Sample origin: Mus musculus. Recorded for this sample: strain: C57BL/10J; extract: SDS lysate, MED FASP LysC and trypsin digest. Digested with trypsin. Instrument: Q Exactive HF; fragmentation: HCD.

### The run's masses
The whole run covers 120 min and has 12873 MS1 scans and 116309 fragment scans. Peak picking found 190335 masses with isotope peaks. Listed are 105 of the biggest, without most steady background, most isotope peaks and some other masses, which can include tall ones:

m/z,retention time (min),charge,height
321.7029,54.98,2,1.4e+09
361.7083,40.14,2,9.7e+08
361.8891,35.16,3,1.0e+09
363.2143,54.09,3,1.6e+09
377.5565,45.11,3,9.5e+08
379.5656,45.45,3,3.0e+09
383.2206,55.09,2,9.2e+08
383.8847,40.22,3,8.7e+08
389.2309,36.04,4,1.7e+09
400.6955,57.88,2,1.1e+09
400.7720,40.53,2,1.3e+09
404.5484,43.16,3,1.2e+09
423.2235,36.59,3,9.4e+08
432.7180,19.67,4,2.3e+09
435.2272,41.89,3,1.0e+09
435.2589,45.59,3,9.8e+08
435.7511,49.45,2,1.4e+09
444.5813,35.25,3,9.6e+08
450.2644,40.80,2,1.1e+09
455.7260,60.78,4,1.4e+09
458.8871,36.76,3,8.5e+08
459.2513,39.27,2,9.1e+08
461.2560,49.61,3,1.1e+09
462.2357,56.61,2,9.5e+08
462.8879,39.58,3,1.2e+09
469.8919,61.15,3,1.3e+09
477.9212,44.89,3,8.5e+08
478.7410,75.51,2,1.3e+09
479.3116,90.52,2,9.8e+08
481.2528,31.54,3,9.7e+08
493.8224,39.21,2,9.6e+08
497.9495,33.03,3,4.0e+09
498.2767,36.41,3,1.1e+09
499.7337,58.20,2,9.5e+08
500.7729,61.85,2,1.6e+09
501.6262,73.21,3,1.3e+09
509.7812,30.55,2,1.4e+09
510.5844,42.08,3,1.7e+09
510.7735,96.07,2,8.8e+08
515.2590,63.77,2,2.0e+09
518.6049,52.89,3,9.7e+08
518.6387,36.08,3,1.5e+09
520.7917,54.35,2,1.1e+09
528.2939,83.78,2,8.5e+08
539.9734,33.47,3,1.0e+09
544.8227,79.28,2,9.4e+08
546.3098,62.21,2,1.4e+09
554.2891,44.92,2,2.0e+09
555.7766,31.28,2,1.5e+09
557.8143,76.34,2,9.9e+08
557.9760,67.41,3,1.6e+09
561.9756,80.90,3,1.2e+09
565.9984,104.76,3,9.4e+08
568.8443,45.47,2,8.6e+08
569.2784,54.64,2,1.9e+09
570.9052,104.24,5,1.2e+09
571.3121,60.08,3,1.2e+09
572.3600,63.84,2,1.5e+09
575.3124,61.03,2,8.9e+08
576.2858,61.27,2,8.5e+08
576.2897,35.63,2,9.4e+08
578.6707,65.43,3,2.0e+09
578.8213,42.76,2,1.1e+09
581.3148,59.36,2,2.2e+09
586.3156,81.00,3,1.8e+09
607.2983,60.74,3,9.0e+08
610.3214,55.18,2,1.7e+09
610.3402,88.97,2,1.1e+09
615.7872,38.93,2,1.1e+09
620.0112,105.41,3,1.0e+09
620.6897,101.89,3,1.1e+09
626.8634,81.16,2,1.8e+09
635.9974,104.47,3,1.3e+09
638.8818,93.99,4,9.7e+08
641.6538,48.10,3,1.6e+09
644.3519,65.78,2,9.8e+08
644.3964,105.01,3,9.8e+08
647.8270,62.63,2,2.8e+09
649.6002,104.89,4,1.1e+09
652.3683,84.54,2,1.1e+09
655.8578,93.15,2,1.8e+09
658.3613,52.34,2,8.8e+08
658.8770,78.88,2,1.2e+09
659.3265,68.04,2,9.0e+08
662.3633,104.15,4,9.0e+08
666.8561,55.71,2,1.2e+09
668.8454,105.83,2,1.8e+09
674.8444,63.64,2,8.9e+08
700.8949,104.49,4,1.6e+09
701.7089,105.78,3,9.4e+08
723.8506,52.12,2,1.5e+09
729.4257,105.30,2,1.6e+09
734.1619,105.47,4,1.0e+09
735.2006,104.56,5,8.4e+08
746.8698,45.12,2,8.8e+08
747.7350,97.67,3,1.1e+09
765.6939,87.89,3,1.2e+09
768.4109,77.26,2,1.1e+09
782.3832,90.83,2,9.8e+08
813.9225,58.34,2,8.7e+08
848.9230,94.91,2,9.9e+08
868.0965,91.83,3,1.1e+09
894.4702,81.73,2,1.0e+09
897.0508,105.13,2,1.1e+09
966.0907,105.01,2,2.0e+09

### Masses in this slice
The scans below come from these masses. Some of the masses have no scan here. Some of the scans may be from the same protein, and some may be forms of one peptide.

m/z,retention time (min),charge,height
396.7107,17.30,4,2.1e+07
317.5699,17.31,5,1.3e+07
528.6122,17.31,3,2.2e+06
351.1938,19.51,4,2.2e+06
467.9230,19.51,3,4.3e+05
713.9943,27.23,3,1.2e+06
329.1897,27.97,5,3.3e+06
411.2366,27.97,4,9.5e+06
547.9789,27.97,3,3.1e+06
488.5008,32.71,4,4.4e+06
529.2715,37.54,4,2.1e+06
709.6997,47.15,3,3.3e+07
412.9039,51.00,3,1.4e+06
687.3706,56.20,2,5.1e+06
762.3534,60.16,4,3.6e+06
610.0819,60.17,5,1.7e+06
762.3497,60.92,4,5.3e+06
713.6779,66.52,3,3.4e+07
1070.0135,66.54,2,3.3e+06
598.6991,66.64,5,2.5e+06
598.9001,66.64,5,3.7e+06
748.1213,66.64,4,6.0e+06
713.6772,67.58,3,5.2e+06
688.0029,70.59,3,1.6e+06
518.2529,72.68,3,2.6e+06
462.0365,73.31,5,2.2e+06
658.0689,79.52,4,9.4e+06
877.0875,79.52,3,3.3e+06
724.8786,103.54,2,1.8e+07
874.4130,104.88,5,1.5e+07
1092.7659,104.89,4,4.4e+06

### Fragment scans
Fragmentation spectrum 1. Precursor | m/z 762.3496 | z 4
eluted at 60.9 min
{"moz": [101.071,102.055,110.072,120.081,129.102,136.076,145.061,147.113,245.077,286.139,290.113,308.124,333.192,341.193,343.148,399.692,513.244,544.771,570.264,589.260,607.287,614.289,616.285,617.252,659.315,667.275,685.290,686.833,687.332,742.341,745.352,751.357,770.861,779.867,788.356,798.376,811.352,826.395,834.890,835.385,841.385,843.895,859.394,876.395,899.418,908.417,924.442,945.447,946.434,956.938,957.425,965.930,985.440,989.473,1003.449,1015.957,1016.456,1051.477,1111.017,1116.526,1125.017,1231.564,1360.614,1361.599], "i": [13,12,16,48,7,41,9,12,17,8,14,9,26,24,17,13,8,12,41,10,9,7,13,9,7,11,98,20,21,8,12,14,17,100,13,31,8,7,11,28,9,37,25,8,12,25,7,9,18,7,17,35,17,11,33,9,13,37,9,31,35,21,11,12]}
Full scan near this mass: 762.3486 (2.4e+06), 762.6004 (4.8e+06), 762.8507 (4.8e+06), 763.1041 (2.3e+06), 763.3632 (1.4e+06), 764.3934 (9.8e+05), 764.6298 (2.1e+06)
Rank 1: GSYLTHEASGLDEQGEAREAFLN[+0.9840]GGDGHK - 99%
From: Cell adhesion molecule 4 (Cadm4, Q8R464)
Marked peaks: 147.113: y1 +K, 341.193: y3 +GH, 513.244: y5 +GD, 570.264: y6 +G, 685.290: y7 +N[+0.9840], 343.148: y7++, 798.376: y8 +L, 399.692: y8++, 945.447: y9 +F, 686.833: y13++, 751.357: y14++ +E, 779.867: y15++ +G, 843.895: y16++ +Q, 908.417: y17++ +E, 965.930: y18++ +D, 145.061: b2 +GS, 308.124: b3 +Y, 659.315: b6 +LTH, 788.356: b7 +E, 859.394: b8 +A, 946.434: b9 +S, 1003.449: b10 +G, 1116.526: b11 +L, 1231.564: b12 +D, 616.285: b12++, 1360.614: b13 +E, 1015.957: b19++, 1051.477: b20++ +A, 1125.017: b21++ +F, 129.102: y1-H2O, 667.275: y7-H2O, 770.861: y15-H2O++, 834.890: y16-H2O++, 835.385: y16-NH3++, 899.418: y17-H2O++, 957.425: y18-NH3++, 290.113: b3-H2O, 841.385: b8-H2O, 985.440: b10-H2O, 245.077: internal DE, 286.139: internal GLD, 101.071: Imm-Q, 102.055: Imm-E, 110.072: Imm-H, 120.081: Imm-F, 136.076: Imm-Y, 687.332: y13++ isotope, 1016.456: b19++ isotope

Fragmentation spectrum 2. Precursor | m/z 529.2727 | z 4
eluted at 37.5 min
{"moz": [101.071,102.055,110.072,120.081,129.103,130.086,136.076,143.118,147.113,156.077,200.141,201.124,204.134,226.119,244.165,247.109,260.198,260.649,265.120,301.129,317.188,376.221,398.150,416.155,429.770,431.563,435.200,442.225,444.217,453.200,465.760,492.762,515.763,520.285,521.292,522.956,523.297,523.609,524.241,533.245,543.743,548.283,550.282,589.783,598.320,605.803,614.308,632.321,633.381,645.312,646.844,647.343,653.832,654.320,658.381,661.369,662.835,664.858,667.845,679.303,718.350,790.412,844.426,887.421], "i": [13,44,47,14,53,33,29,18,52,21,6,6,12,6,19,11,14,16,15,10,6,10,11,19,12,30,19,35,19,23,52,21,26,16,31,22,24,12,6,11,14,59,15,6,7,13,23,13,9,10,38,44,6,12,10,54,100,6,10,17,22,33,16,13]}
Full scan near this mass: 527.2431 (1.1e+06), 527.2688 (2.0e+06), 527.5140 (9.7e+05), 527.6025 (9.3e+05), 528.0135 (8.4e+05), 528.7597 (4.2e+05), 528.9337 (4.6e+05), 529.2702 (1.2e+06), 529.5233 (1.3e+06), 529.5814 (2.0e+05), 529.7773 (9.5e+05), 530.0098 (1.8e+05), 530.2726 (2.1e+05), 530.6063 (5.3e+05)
Rank 1: YRDILEPQDERHSQSLK - 99%
From: Lipopolysaccharide-responsive and beige-like anchor protein (Lrba, Q9ESE1)
Marked peaks: 147.113: y1 +K, 260.198: y2 +L, 492.762: y8++, 550.282: y9++ +D, 614.308: y10++ +Q, 662.835: y11++ +P, 442.225: y11+++, 435.200: b3 +YRD, 548.283: b4 +I, 661.369: b5 +L, 790.412: b6 +E, 129.103: y1-H2O, 130.086: y1-NH3, 653.832: y11-H2O++, 654.320: y11-NH3++, 718.350: y12-H2O++, 520.285: a4, 201.124: internal SL, 226.119: internal PQ, 101.071: Imm-Q, 102.055: Imm-E, 110.072: Imm-H, 136.076: Imm-Y

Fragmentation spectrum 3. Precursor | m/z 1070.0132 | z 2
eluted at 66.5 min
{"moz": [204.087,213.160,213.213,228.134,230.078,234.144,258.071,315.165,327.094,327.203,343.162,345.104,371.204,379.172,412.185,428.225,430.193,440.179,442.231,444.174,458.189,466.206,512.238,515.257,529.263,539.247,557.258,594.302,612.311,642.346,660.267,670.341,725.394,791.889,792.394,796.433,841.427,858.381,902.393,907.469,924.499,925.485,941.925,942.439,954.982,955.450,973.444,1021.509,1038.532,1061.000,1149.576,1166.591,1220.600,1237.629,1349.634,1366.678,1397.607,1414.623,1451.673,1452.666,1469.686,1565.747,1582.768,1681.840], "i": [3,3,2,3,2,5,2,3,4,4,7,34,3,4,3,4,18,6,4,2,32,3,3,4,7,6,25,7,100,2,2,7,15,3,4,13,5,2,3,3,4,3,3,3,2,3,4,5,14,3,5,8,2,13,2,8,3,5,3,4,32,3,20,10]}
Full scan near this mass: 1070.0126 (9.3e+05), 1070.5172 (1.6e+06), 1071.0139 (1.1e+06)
Rank 1: DDGGIVICEAQNQALPSGHSK - 99%
From: Cell adhesion molecule 4 (Cadm4, Q8R464)
Marked peaks: 234.144: y2 +SK, 371.204: y3 +H, 428.225: y4 +G, 515.257: y5 +S, 612.311: y6 +P, 725.394: y7 +L, 796.433: y8 +A, 924.499: y9 +Q, 1038.532: y10 +N, 1166.591: y11 +Q, 1237.629: y12 +A, 1366.678: y13 +E, 1469.686: y14 +C, 1582.768: y15 +I, 791.889: y15++, 1681.840: y16 +V, 841.427: y16++, 954.982: y19++ +GGI, 345.104: b4, 458.189: b5 +I, 557.258: b6 +V, 670.341: b7 +I, 902.393: b9 +CE, 1414.623: b14, 594.302: y6-H2O, 907.469: y9-NH3, 1021.509: y10-NH3, 1149.576: y11-NH3, 1220.600: y12-NH3, 1349.634: y13-NH3, 1451.673: y14-H2O, 1452.666: y14-NH3, 1565.747: y15-NH3, 327.094: b4-H2O, 440.179: b5-H2O, 539.247: b6-H2O, 1397.607: b14-NH3, 430.193: a5, 529.263: a6, 642.346: a7, 1061.000: precursor-H2O++, 213.160: internal IV, 228.134: internal GGI, 230.078: internal DGG, 327.203: internal GGIV, 343.162: internal DGGI, 379.172: internal PSGH, 466.206: internal PSGHS, 792.394: y15++ isotope

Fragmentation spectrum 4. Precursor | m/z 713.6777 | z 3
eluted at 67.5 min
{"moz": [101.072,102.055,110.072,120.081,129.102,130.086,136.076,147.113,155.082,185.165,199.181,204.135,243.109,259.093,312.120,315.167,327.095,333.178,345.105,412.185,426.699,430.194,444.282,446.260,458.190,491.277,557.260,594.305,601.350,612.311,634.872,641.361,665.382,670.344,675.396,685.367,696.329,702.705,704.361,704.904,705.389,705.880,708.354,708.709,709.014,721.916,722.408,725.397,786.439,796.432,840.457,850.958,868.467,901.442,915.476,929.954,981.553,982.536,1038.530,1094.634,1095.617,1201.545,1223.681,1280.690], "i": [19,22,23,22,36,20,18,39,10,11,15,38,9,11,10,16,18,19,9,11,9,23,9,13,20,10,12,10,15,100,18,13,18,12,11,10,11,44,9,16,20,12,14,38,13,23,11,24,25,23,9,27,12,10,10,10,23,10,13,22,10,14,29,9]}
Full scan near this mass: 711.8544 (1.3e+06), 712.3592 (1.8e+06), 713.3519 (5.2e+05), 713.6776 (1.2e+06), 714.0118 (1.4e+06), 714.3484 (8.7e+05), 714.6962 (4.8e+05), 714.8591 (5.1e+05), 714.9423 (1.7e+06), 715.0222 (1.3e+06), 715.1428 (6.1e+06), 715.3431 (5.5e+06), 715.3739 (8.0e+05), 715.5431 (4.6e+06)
The same neutral mass as scan 3, at another charge. The peaks in common include that scan's b4, b5, b6, b7, y6, y7, y8 and y10.
Rank 1: DDGGIVICEAQNQALPSGHSK - 90%
From: Cell adhesion molecule 4 (Cadm4, Q8R464)
Marked peaks: 147.113: y1 +K, 612.311: y6, 725.397: y7 +L, 796.432: y8 +A, 1038.530: y10 +NQ, 345.105: b4, 458.190: b5 +I, 557.260: b6 +V, 670.344: b7 +I, 129.102: y1-H2O, 130.086: y1-NH3, 594.305: y6-H2O, 327.095: b4-H2O, 430.194: a5, 101.072: Imm-Q, 102.055: Imm-E, 110.072: Imm-H

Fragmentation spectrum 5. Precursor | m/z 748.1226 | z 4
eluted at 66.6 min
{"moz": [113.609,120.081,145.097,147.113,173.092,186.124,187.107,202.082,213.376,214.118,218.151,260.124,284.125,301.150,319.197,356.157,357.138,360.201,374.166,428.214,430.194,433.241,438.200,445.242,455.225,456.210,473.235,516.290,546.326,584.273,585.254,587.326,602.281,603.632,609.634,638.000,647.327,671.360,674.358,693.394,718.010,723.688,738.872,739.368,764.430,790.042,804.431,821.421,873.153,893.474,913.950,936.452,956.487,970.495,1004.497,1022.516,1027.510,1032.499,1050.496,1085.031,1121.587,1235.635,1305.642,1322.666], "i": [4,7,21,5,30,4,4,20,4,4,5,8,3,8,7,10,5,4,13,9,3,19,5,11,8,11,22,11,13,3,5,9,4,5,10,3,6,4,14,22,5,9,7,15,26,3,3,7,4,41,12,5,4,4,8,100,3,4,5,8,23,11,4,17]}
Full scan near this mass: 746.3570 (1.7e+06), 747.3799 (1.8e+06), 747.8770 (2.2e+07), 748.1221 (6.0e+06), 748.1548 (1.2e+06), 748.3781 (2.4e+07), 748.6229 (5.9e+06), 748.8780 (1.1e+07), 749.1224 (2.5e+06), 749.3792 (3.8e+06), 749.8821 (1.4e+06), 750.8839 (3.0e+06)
Rank 1: GGLDNARRLTGFHETSNINDFSAGVANR - 90%
From: Glutamine synthetase (Glul, P15105)
Marked peaks: 360.201: y3 +ANR, 516.290: y5 +GV, 587.326: y6 +A, 674.358: y7 +S, 821.421: y8 +F, 936.452: y9 +D, 1050.496: y10 +N, 913.950: b17++, 609.634: b17+++, 970.495: b18++ +I, 647.327: b18+++, 1027.510: b19++ +N, 1085.031: b20++ +D, 723.688: b20+++, 1032.499: y10-H2O, 120.081: Imm-F

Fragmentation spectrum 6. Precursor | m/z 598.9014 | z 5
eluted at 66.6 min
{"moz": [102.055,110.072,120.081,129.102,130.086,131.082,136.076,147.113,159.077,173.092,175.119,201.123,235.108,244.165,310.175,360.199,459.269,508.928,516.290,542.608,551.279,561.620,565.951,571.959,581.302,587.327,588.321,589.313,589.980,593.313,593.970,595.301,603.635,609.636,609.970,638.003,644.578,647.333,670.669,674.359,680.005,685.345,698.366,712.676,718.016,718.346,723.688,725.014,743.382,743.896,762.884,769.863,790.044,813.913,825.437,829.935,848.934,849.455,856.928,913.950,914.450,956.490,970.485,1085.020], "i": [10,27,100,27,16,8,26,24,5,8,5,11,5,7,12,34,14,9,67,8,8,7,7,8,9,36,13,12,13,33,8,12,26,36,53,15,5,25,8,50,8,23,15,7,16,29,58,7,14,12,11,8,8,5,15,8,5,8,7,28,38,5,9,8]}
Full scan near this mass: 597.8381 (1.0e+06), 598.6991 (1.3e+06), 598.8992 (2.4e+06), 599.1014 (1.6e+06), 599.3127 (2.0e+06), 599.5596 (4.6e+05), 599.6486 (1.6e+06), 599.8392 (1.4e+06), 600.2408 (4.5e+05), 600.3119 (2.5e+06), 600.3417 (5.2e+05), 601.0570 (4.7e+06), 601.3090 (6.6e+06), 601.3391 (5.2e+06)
Rank 1: GGLDNARRLTGFHETSNINDFSAGVANR as its M+1 isotope - 98%
From: Glutamine synthetase (Glul, P15105)
Marked peaks: 175.119: y1 +R, 360.199: y3 +AN, 459.269: y4 +V, 516.290: y5 +G, 587.327: y6 +A, 674.359: y7 +S, 698.366: b13++, 762.884: b14++ +E, 508.928: b14+++, 542.608: b15+++ +T, 856.928: b16++ +S, 913.950: b17++ +N, 609.636: b17+++, 970.485: b18++ +I, 647.333: b18+++, 685.345: b19+++ +N, 1085.020: b20++ +D, 723.688: b20+++, 131.082: internal TG-CO, 159.077: internal TG, 235.108: internal FS, 102.055: Imm-E, 110.072: Imm-H, 120.081: Imm-F, 609.970: b17+++ isotope, 914.450: b17++ isotope

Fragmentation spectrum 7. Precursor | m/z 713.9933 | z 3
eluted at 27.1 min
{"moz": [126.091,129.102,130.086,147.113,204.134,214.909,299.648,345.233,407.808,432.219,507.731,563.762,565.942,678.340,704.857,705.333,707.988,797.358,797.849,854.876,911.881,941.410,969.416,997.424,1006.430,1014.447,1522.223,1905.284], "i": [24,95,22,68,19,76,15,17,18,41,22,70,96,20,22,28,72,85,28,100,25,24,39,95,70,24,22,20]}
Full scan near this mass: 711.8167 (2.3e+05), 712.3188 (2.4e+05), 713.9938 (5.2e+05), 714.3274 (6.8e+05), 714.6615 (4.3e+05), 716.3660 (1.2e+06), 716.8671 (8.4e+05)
Rank 1: [+42.0106]-ASEDNRAPSRPPTGDDGGGGGK - 35%
From: Lipopolysaccharide-responsive and beige-like anchor protein (Lrba, Q9ESE1), if the peptide is right
Marked peaks: 147.113: y1 +K, 204.134: y2 +G, 432.219: y6, 1014.447: y12, 507.731: y12++, 563.762: b10++, 797.358: b15++, 854.876: b16++ +D, 997.424: b21++, 129.102: y1-H2O, 130.086: y1-NH3, 707.988: precursor-H2O+++

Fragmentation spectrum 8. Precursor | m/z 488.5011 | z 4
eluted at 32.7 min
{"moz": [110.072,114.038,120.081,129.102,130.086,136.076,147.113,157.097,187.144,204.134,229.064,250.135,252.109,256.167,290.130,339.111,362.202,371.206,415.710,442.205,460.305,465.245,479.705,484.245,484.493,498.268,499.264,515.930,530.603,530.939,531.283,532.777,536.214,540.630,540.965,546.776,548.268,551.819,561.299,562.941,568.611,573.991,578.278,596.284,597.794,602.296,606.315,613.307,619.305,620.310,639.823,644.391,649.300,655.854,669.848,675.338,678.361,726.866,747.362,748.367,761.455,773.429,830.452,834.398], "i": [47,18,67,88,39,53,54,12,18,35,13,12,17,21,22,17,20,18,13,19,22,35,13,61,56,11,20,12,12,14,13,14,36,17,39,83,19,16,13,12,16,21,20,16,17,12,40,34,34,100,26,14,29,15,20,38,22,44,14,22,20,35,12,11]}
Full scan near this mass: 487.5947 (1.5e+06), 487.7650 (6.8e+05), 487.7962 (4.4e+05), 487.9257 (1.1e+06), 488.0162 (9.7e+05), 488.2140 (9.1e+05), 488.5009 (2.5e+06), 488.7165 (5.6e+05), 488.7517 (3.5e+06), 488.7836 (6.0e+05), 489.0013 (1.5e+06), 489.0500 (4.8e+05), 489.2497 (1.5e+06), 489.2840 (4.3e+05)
Rank 1: RVDSTDRVYFVNHNTK - 99%
From: NEDD4-like E3 ubiquitin-protein ligase WWP1 (Wwp1, Q8BZZ3)
Marked peaks: 147.113: y1 +K, 362.202: y3 +NT, 499.264: y4 +H, 250.135: y4++, 613.307: y5 +N, 371.206: b3 +RVD, 415.710: b7++, 465.245: b8++ +V, 546.776: b9++ +Y, 620.310: b10++ +F, 669.848: b11++ +V, 726.866: b12++ +N, 530.603: b13+++ +H, 568.611: b14+++ +N, 602.296: b15+++ +T, 129.102: y1-H2O, 130.086: y1-NH3, 596.284: y5-NH3, 120.081: b2-NH3++, 484.245: precursor-NH3++++, 252.109: internal NH, 110.072: Imm-H, 136.076: Imm-Y, 484.493: precursor-NH3++++ isotope, 530.939: b13+++ isotope

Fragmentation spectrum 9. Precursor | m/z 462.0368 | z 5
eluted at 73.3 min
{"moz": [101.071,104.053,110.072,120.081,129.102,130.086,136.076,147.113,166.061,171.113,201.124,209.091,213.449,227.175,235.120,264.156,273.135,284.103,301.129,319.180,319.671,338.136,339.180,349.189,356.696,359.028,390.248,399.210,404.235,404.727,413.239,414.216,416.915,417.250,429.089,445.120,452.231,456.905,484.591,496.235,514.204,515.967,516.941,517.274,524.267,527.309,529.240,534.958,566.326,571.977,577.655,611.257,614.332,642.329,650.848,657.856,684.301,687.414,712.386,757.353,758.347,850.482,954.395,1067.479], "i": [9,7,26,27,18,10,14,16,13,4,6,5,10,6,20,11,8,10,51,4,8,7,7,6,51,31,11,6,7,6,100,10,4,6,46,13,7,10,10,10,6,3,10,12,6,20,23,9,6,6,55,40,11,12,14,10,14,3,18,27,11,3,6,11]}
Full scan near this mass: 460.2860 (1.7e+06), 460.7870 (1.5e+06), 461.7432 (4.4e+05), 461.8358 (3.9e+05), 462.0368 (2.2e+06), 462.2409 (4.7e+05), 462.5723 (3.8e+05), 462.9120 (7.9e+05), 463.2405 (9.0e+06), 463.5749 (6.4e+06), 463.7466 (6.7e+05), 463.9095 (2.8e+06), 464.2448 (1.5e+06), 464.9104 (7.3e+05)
Rank 1: YHIDLDPHFNDILGQHSRK as its M+1 isotope - 99%
From: Casein kinase II subunit alpha' (Csnk2a2, O54833)
Marked peaks: 147.113: y1 +K, 390.248: y3 +SR, 527.309: y4 +H, 264.156: y4++, 712.386: y6 +GQ, 356.696: y6++, 413.239: y7++ +L, 657.856: y11++, 484.591: y12+++ +H, 516.941: y13+++ +P, 301.129: b2 +YH, 414.216: b3 +I, 529.240: b4 +D, 642.329: b5 +L, 757.353: b6 +D, 496.235: b8++ +PH, 684.301: b11++ +FND, 129.102: y1-H2O, 130.086: y1-NH3, 319.180: y5-H2O++, 319.671: y5-NH3++, 404.235: y7-H2O++, 404.727: y7-NH3++, 273.135: a2, 614.332: a5, 171.113: internal LG, 227.175: internal IL, 235.120: internal PH, 514.204: internal HFND, 611.257: internal PHFND, 101.071: Imm-Q, 110.072: Imm-H, 120.081: Imm-F, 136.076: Imm-Y, 517.274: y13+++ isotope

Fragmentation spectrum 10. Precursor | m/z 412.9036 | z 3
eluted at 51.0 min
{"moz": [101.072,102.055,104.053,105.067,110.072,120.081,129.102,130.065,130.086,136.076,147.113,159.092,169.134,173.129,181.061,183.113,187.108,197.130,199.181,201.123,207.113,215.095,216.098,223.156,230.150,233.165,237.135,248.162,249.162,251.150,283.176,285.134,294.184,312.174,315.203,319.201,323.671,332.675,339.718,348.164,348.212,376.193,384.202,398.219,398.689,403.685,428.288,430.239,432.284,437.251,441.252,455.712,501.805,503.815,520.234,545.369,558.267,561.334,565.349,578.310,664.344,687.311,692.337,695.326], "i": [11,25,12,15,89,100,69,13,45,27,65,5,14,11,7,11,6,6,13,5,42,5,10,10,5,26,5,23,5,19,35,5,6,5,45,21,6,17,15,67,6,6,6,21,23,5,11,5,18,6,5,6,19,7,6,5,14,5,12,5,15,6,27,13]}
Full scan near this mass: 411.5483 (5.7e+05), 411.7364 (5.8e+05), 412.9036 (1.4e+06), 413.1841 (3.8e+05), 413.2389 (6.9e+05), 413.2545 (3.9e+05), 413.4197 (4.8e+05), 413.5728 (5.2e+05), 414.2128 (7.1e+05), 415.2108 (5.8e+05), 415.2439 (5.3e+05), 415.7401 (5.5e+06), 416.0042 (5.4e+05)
Rank 1: SFDRSVIIATK - 99%
From: Lipopolysaccharide-responsive and beige-like anchor protein (Lrba, Q9ESE1)
Marked peaks: 147.113: y1 +K, 248.162: y2 +T, 319.201: y3 +A, 432.284: y4 +I, 545.369: y5 +I, 501.805: y9++, 692.337: b6, 129.102: y1-H2O, 130.086: y1-NH3, 230.150: y2-H2O, 207.113: a2, 664.344: a6, 120.081: Imm-F

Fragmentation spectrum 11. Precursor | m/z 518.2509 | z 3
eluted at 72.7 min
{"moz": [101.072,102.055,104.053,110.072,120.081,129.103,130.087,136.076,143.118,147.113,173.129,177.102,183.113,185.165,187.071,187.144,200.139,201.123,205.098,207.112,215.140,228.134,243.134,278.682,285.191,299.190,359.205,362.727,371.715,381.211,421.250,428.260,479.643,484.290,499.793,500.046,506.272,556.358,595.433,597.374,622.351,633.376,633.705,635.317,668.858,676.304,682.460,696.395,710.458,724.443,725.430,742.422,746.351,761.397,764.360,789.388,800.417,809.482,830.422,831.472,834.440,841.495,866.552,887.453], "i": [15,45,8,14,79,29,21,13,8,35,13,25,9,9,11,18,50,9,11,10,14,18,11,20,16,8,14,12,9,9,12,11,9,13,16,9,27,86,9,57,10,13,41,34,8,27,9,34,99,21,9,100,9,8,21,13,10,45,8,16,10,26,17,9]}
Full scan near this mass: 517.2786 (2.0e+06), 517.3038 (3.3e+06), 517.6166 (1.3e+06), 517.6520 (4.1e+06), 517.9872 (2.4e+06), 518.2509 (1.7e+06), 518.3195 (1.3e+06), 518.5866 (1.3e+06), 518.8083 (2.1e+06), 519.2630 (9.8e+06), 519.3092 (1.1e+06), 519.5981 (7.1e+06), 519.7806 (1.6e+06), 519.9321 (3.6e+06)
Rank 1: DERFQLEEFSPR - 90%
From: Cell adhesion molecule 4 (Cadm4, Q8R464)
Marked peaks: 359.205: y3 +SPR, 506.272: y4 +F, 635.317: y5 +E, 764.360: y6 +E, 676.304: b5, 789.388: b6 +L, 746.351: y6-H2O, 761.397: a6, 101.072: Imm-Q, 102.055: Imm-E, 120.081: Imm-F

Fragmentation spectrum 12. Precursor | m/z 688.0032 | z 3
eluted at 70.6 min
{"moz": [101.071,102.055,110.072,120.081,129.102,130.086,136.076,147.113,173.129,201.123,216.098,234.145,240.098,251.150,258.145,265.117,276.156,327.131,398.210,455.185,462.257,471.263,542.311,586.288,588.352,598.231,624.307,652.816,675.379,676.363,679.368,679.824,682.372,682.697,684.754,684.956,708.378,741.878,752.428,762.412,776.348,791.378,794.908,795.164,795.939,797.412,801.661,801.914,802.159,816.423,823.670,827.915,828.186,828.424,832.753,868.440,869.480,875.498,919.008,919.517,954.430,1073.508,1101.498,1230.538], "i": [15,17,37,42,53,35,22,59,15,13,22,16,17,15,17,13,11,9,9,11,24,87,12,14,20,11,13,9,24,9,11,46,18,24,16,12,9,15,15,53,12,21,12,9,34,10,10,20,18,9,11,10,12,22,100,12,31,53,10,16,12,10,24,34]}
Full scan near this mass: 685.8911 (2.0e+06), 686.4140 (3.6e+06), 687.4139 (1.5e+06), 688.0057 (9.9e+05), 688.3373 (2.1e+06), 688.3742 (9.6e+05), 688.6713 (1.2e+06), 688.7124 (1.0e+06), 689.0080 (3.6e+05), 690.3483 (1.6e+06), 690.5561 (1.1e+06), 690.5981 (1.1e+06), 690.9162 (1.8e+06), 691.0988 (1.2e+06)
Rank 1: EQSQPCAENTVLSSGLTAAR - 60%
From: Casein kinase II subunit alpha' (Csnk2a2, O54833), if the peptide is right
Marked peaks: 588.352: y6, 675.379: y7 +S, 762.412: y8 +S, 875.498: y9 +L, 240.098: b2-H2O, 327.131: b3-H2O, 455.185: b4-H2O, 102.055: a1, 101.071: Imm-Q

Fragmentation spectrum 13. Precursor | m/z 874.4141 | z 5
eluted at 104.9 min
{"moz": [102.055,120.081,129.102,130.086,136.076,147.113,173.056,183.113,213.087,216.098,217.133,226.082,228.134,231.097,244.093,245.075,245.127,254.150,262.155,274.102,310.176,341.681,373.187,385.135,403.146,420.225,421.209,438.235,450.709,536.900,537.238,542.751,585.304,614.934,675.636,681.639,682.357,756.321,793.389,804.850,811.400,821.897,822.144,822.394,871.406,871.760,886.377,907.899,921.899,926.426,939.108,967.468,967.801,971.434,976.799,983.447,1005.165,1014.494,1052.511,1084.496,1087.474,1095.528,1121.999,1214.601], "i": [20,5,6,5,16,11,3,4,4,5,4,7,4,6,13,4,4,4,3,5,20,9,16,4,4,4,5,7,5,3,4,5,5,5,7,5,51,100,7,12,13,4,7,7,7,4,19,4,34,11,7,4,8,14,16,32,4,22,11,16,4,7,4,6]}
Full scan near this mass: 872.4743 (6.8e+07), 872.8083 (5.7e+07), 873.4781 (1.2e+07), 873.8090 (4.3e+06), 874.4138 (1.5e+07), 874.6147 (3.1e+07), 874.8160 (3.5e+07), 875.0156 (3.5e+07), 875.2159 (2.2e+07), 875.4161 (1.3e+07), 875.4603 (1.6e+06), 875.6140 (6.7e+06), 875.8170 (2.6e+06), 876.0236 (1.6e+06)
Rank 1: GYFEDRRPSANCDPYAVTEAIVRTCLLNETGDEPFQYK - 99%
From: Glutamine synthetase (Glul, P15105)
Marked peaks: 147.113: y1 +K, 310.176: y2 +Y, 438.235: y3 +Q, 585.304: y4 +F, 682.357: y5 +P, 341.681: y5++, 811.400: y6 +E, 926.426: y7 +D, 983.447: y8 +G, 1084.496: y9 +T, 542.751: y9++, 756.321: b13++, 804.850: b14++ +P, 536.900: b14+++, 886.377: b15++ +Y, 921.899: b16++ +A, 614.934: b16+++, 971.434: b17++ +V, 681.639: b18+++ +T, 1121.999: b20++ +EA, 939.108: b25+++, 976.799: b26+++ +L, 1014.494: b27+++ +L, 1052.511: b28+++ +N, 1095.528: b29+++ +E, 129.102: y1-H2O, 130.086: y1-NH3, 420.225: y3-H2O, 421.209: y3-NH3, 793.389: y6-H2O, 173.056: internal GD, 213.087: internal DP, 216.098: internal NE-CO, 217.133: internal PF-CO, 226.082: internal NE-H2O, 228.134: internal LN, 231.097: internal TE, 244.093: internal NE, 245.127: internal PF, 274.102: internal TGD, 373.187: internal PFQ, 403.146: internal ETGD, 102.055: Imm-E, 120.081: Imm-F, 136.076: Imm-Y, 537.238: b14+++ isotope

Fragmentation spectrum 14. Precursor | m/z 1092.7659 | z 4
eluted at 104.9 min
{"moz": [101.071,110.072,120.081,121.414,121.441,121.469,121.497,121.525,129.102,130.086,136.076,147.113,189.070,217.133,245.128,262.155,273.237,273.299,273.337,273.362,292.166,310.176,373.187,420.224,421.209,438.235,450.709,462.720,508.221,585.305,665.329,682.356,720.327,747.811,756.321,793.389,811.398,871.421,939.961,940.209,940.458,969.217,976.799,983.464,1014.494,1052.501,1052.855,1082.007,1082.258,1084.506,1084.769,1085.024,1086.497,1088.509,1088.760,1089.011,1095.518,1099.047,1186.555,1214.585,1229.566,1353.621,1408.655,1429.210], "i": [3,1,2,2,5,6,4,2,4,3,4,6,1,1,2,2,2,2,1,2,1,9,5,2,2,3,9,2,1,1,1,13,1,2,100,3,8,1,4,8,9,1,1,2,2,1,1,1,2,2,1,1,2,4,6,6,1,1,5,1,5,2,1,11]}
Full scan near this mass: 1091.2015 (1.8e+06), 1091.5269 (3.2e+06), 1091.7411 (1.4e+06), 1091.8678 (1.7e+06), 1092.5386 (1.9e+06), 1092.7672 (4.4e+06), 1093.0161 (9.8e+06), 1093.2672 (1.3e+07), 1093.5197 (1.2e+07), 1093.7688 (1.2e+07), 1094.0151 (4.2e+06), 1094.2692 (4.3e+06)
Same neutral mass as scan 13, at another charge and at about the same time. Shared peaks include that scan's b29+++, y1, y2, y3, y4, y5, y6 and y9.
Rank 1: GYFEDRRPSANCDPYAVTEAIVRTCLLNETGDEPFQYK - 90%
From: Glutamine synthetase (Glul, P15105)
Marked peaks: 147.113: y1 +K, 310.176: y2 +Y, 438.235: y3 +Q, 585.305: y4 +F, 682.356: y5 +P, 811.398: y6 +E, 1084.506: y9 +TGD, 1099.047: y19++, 1429.210: y25++, 462.720: b7++, 756.321: b13++, 976.799: b26+++, 1014.494: b27+++ +L, 1052.501: b28+++ +N, 1095.518: b29+++ +E, 1186.555: b32+++ +TGD, 1229.566: b33+++ +E, 1353.621: b36+++ +PFQ, 129.102: y1-H2O, 130.086: y1-NH3, 292.166: y2-H2O, 420.224: y3-H2O, 421.209: y3-NH3, 665.329: y5-NH3, 793.389: y6-H2O, 747.811: b13-NH3++, 1088.509: precursor-NH3++++, 217.133: internal PF-CO, 245.128: internal PF, 373.187: internal PFQ, 101.071: Imm-Q, 120.081: Imm-F, 136.076: Imm-Y, 1088.760: precursor-NH3++++ isotope, 1089.011: precursor-NH3++++ 2nd isotope

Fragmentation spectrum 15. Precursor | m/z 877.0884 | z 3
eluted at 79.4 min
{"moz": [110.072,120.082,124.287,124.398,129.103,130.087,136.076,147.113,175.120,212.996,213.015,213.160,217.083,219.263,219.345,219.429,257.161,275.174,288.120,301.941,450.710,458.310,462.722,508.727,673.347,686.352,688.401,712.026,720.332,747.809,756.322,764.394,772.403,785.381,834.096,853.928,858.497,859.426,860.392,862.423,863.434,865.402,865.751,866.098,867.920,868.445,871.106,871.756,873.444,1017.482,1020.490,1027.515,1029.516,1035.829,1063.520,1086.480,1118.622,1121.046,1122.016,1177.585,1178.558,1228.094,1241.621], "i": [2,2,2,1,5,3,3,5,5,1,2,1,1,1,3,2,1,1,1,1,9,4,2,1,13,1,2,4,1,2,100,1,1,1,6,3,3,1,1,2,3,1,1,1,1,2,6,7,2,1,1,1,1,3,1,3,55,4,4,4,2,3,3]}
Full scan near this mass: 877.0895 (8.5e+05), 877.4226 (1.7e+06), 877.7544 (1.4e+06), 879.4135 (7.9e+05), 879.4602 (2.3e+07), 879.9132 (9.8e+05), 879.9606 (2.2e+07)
Rank 1: GYFEDRRPSANCDPYAVTEAIVR - 90%
From: Glutamine synthetase (Glul, P15105)
Marked peaks: 175.120: y1 +R, 458.310: y4 +AIV, 688.401: y6 +TE, 858.497: y8 +AV, 1118.622: y10 +PY, 462.722: b7++, 756.322: b13++, 1086.480: b19++, 1122.016: b20++ +A, 1178.558: b21++ +I, 257.161: y2-NH3, 747.809: b13-NH3++, 213.160: internal IV, 120.082: Imm-F, 136.076: Imm-Y

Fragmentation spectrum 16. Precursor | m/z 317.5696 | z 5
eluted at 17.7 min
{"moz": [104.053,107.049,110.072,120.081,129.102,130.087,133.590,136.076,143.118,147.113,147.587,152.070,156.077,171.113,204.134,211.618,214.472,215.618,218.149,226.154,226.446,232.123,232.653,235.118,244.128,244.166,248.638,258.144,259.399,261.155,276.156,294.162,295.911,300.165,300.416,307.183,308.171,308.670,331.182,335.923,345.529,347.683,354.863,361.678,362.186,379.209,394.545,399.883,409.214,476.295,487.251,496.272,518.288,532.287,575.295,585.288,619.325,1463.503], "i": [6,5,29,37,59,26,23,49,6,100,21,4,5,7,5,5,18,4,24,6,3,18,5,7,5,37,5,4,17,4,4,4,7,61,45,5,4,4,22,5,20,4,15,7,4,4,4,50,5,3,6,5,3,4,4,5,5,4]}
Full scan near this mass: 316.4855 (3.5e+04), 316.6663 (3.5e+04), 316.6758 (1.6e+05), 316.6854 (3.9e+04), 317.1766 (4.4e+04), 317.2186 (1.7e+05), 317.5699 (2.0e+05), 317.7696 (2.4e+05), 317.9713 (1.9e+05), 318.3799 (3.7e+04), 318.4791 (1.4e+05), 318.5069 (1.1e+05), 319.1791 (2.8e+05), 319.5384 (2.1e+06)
Rank 1: RHQYHIRAYDPK - 99%
From: Glutamine synthetase (Glul, P15105)
Marked peaks: 147.113: y1 +K, 244.166: y2 +P, 294.162: b2 +RH, 147.587: b2++, 211.618: b3++ +Q, 585.288: b4 +Y, 361.678: b5++ +H, 496.272: b7++ +IR, 331.182: b7+++, 354.863: b8+++ +A, 409.214: b9+++ +Y, 129.102: y1-H2O, 130.087: y1-NH3, 226.154: y2-H2O, 276.156: b2-H2O, 110.072: Imm-H, 136.076: Imm-Y

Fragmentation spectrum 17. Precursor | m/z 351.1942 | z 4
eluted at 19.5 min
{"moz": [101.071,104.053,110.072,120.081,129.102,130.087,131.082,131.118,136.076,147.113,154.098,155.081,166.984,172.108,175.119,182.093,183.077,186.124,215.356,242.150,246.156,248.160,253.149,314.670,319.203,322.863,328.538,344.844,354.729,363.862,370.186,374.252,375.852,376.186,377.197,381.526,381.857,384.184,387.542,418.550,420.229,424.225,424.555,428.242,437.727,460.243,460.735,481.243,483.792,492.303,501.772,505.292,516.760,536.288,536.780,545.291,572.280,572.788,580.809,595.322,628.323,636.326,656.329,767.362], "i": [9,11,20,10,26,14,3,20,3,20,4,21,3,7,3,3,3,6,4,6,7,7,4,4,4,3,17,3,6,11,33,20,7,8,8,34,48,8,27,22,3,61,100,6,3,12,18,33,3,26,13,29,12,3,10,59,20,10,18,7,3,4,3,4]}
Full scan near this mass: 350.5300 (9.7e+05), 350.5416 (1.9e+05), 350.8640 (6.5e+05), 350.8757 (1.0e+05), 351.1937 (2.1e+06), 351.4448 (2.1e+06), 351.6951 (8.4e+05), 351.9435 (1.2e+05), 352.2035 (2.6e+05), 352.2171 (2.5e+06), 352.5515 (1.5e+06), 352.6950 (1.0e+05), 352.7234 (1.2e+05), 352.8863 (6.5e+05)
Rank 1: IQASFRGHMARK - 99%
From: Neurogranin (Nrgn, P60761)
Marked peaks: 147.113: y1 +K, 374.252: y3 +AR, 505.292: y4 +M, 253.149: y4++, 428.242: y7++ +RGH, 501.772: y8++ +F, 545.291: y9++ +S, 363.862: y9+++, 580.809: y10++ +A, 387.542: y10+++, 242.150: b2 +IQ, 628.323: b11++, 129.102: y1-H2O, 130.087: y1-NH3, 536.288: y9-H2O++, 536.780: y9-NH3++, 636.326: y11-NH3++, 101.071: Imm-Q, 104.053: Imm-M, 110.072: Imm-H, 120.081: Imm-F

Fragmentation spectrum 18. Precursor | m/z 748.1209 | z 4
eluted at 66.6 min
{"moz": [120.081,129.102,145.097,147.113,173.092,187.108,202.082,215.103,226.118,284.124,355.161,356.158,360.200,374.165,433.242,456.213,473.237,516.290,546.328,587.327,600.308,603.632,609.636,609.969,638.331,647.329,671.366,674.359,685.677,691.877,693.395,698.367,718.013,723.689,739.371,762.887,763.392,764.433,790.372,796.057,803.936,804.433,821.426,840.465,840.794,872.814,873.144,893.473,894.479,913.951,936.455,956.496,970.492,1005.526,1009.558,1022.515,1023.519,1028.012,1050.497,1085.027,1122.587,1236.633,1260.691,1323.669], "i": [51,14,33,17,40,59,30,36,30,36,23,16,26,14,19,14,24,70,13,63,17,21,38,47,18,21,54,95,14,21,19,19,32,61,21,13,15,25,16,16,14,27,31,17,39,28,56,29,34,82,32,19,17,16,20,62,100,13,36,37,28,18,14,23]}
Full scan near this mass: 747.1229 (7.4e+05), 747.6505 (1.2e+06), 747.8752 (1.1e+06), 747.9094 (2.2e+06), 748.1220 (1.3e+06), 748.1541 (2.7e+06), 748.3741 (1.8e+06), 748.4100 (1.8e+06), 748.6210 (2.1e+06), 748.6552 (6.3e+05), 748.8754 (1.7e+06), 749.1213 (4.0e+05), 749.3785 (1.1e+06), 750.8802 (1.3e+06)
Same precursor as scan 5 and at about the same time. The peaks in common include scan 5's b20+++, y3, y5, y6, y7, y8, y9 and y10.
Rank 1: GGLDNARRLTGFHETSNINDFSAGVANR - 90%
From: Glutamine synthetase (Glul, P15105)
Marked peaks: 360.200: y3 +ANR, 516.290: y5 +GV, 587.327: y6 +A, 674.359: y7 +S, 821.426: y8 +F, 936.455: y9 +D, 1050.497: y10 +N, 698.367: b13++, 762.887: b14++ +E, 913.951: b17++ +TSN, 609.636: b17+++, 970.492: b18++ +I, 647.329: b18+++, 1085.027: b20++ +ND, 723.689: b20+++, 120.081: Imm-F, 609.969: b17+++ isotope, 763.392: b14++ isotope

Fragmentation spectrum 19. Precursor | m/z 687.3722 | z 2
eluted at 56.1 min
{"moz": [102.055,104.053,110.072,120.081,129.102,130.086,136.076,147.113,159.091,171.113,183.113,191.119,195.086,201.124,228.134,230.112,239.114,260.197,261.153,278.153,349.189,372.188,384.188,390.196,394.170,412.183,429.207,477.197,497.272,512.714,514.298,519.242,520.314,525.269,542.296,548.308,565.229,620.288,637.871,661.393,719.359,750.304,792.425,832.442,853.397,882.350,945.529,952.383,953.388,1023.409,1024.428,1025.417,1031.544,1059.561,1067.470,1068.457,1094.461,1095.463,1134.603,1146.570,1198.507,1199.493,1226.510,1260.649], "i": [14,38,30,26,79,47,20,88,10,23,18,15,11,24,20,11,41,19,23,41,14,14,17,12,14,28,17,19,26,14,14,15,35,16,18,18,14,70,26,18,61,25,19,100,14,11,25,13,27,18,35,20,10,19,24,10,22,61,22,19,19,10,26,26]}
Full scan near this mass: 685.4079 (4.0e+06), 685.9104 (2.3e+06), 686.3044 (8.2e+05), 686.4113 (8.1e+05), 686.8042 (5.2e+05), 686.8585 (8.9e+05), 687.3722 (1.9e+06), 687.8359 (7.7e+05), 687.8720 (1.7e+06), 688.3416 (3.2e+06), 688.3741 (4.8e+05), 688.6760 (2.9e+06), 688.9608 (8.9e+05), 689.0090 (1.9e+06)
Rank 1: LGGSNILVTEENK - 99%
From: NEDD4-like E3 ubiquitin-protein ligase WWP1 (Wwp1, Q8BZZ3)
Marked peaks: 147.113: y1 +K, 261.153: y2 +N, 390.196: y3 +E, 519.242: y4 +E, 620.288: y5 +T, 719.359: y6 +V, 832.442: y7 +L, 945.529: y8 +I, 1059.561: y9 +N, 1260.649: y12 +GGS, 171.113: b2 +LG, 228.134: b3 +G, 429.207: b5 +SN, 542.296: b6 +I, 129.102: y1-H2O, 130.086: y1-NH3, 372.188: y3-H2O, 412.183: b5-NH3, 525.269: b6-NH3, 514.298: a6, 102.055: Imm-E

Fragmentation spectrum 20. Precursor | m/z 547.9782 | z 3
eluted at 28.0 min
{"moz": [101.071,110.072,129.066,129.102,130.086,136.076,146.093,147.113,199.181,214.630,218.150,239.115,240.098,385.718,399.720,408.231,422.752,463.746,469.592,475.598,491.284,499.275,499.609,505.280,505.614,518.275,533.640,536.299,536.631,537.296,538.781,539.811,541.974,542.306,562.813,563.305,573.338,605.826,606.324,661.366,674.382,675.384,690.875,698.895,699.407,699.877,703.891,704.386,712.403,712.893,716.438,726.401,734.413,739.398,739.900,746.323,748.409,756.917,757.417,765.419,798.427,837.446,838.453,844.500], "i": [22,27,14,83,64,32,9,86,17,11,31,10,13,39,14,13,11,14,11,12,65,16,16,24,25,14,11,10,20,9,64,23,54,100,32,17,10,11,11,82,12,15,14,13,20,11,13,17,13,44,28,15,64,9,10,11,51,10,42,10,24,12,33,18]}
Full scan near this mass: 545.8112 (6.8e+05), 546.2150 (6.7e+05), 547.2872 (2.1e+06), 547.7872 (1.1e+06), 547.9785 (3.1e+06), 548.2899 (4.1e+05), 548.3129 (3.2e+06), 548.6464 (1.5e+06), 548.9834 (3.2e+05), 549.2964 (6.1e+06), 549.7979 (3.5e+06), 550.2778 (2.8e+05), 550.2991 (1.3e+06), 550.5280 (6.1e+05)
Rank 1: LLRYDHQQRLTAK - 99%
From: Casein kinase II subunit alpha' (Csnk2a2, O54833)
Marked peaks: 147.113: y1 +K, 218.150: y2 +A, 716.438: y6, 844.500: y7 +Q, 422.752: y7++, 491.284: y8++ +H, 661.366: b5, 798.427: b6 +H, 399.720: b6++, 463.746: b7++ +Q, 605.826: b9++ +QR, 712.893: b11++ +LT, 748.409: b12++ +A, 129.102: y1-H2O, 130.086: y1-NH3, 703.891: b11-H2O++, 739.398: b12-H2O++, 739.900: b12-NH3++, 199.181: a2, 541.974: precursor-H2O+++, 542.306: precursor-NH3+++, 101.071: Imm-Q, 110.072: Imm-H, 136.076: Imm-Y, 606.324: b9++ isotope

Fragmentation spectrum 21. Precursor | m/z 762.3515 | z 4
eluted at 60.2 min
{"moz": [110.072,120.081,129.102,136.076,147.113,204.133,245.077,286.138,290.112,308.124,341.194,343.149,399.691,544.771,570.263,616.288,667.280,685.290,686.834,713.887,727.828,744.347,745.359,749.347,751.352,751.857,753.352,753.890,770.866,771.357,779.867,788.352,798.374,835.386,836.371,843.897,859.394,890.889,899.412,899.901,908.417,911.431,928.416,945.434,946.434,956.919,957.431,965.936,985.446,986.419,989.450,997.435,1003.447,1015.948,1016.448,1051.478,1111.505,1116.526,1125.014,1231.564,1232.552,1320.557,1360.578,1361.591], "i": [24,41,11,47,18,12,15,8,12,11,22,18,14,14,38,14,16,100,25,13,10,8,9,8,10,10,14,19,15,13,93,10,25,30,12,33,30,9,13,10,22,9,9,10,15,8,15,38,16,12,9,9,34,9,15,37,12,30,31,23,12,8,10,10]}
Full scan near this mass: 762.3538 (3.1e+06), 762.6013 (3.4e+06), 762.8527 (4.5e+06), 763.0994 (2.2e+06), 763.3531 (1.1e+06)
The same precursor as scan 1. The peaks in common include that scan's y8++, y9, y13++, y14++, y15++, y16++, y17++ and y18++.
Rank 1: GSYLTHEASGLDEQGEAREAFLN[+0.9840]GGDGHK - 99%
From: Cell adhesion molecule 4 (Cadm4, Q8R464)
Marked peaks: 147.113: y1 +K, 341.194: y3 +GH, 570.263: y6 +GGD, 685.290: y7 +N[+0.9840], 343.149: y7++, 798.374: y8 +L, 399.691: y8++, 945.434: y9 +F, 686.834: y13++, 751.352: y14++ +E, 779.867: y15++ +G, 843.897: y16++ +Q, 908.417: y17++ +E, 965.936: y18++ +D, 308.124: b3 +GSY, 788.352: b7, 859.394: b8 +A, 946.434: b9 +S, 1003.447: b10 +G, 1116.526: b11 +L, 1231.564: b12 +D, 616.288: b12++, 1015.948: b19++, 1051.478: b20++ +A, 1125.014: b21++ +F, 129.102: y1-H2O, 667.280: y7-H2O, 770.866: y15-H2O++, 771.357: y15-NH3++, 835.386: y16-NH3++, 899.412: y17-H2O++, 899.901: y17-NH3++, 956.919: y18-H2O++, 957.431: y18-NH3++, 290.112: b3-H2O, 928.416: b9-H2O, 985.446: b10-H2O, 245.077: internal DE, 286.138: internal GLD, 110.072: Imm-H, 120.081: Imm-F, 136.076: Imm-Y, 751.857: y14++ isotope, 1016.448: b19++ isotope

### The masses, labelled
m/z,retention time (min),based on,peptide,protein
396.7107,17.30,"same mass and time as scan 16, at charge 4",RHQYHIRAYDPK,Glul
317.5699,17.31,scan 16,RHQYHIRAYDPK,Glul
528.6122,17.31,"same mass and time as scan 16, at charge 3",RHQYHIRAYDPK,Glul
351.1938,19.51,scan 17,IQASFRGHMARK,Nrgn
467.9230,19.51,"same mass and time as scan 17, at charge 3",IQASFRGHMARK,Nrgn
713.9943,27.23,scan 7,[+42.0106]-ASEDNRAPSRPPTGDDGGGGGK (only a guess),"Lrba, if the peptide is right"
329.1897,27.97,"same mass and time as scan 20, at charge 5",LLRYDHQQRLTAK,Csnk2a2
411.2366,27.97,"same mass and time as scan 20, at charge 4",LLRYDHQQRLTAK,Csnk2a2
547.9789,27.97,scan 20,LLRYDHQQRLTAK,Csnk2a2
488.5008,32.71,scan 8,RVDSTDRVYFVNHNTK,Wwp1
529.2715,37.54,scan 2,YRDILEPQDERHSQSLK,Lrba
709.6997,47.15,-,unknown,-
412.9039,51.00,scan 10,SFDRSVIIATK,Lrba
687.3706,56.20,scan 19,LGGSNILVTEENK,Wwp1
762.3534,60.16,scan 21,GSYLTHEASGLDEQGEAREAFLN[+0.9840]GGDGHK,Cadm4
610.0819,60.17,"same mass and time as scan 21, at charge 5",GSYLTHEASGLDEQGEAREAFLN[+0.9840]GGDGHK,Cadm4
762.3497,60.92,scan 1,GSYLTHEASGLDEQGEAREAFLN[+0.9840]GGDGHK,Cadm4
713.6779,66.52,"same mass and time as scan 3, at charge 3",DDGGIVICEAQNQALPSGHSK,Cadm4
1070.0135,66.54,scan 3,DDGGIVICEAQNQALPSGHSK,Cadm4
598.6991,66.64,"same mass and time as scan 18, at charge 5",GGLDNARRLTGFHETSNINDFSAGVANR,Glul
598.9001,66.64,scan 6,GGLDNARRLTGFHETSNINDFSAGVANR as its M+1 isotope,Glul
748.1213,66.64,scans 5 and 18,GGLDNARRLTGFHETSNINDFSAGVANR,Glul
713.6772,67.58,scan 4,DDGGIVICEAQNQALPSGHSK,Cadm4
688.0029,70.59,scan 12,EQSQPCAENTVLSSGLTAAR (uncertain),"Csnk2a2, if the peptide is right"
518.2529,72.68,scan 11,DERFQLEEFSPR,Cadm4
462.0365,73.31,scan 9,YHIDLDPHFNDILGQHSRK as its M+1 isotope,Csnk2a2
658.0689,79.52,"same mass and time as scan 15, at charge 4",GYFEDRRPSANCDPYAVTEAIVR,Glul
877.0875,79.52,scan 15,GYFEDRRPSANCDPYAVTEAIVR,Glul
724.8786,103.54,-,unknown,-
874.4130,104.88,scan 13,GYFEDRRPSANCDPYAVTEAIVRTCLLNETGDEPFQYK,Glul
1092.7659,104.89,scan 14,GYFEDRRPSANCDPYAVTEAIVRTCLLNETGDEPFQYK,Glul

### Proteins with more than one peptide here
- Scans 1, 3, 4, 11 and 21: 3 peptides of Cell adhesion molecule 4 (Cadm4, Q8R464). These scans cover residues 74-85, 192-212 and 353-381 of its 388 residues.
- Scans 2 and 10: 2 peptides of Lipopolysaccharide-responsive and beige-like anchor protein (Lrba, Q9ESE1). These scans cover residues 1548-1564 and 1724-1734 of its 2856 residues. Scan 7 may belong here too.
- Scans 5, 6, 13, 14, 15, 16 and 18: 4 peptides of Glutamine synthetase (Glul, P15105). These scans cover residues 280-319 and 335-372 of its 373 residues.
- Scans 8 and 19: 2 peptides of NEDD4-like E3 ubiquitin-protein ligase WWP1 (Wwp1, Q8BZZ3). These scans cover residues 461-476 and 737-749 of its 918 residues.
- Scans 9 and 20: 2 peptides of Casein kinase II subunit alpha' (Csnk2a2, O54833). These scans cover residues 262-280 and 305-317 of its 350 residues. Scan 12 may belong here too.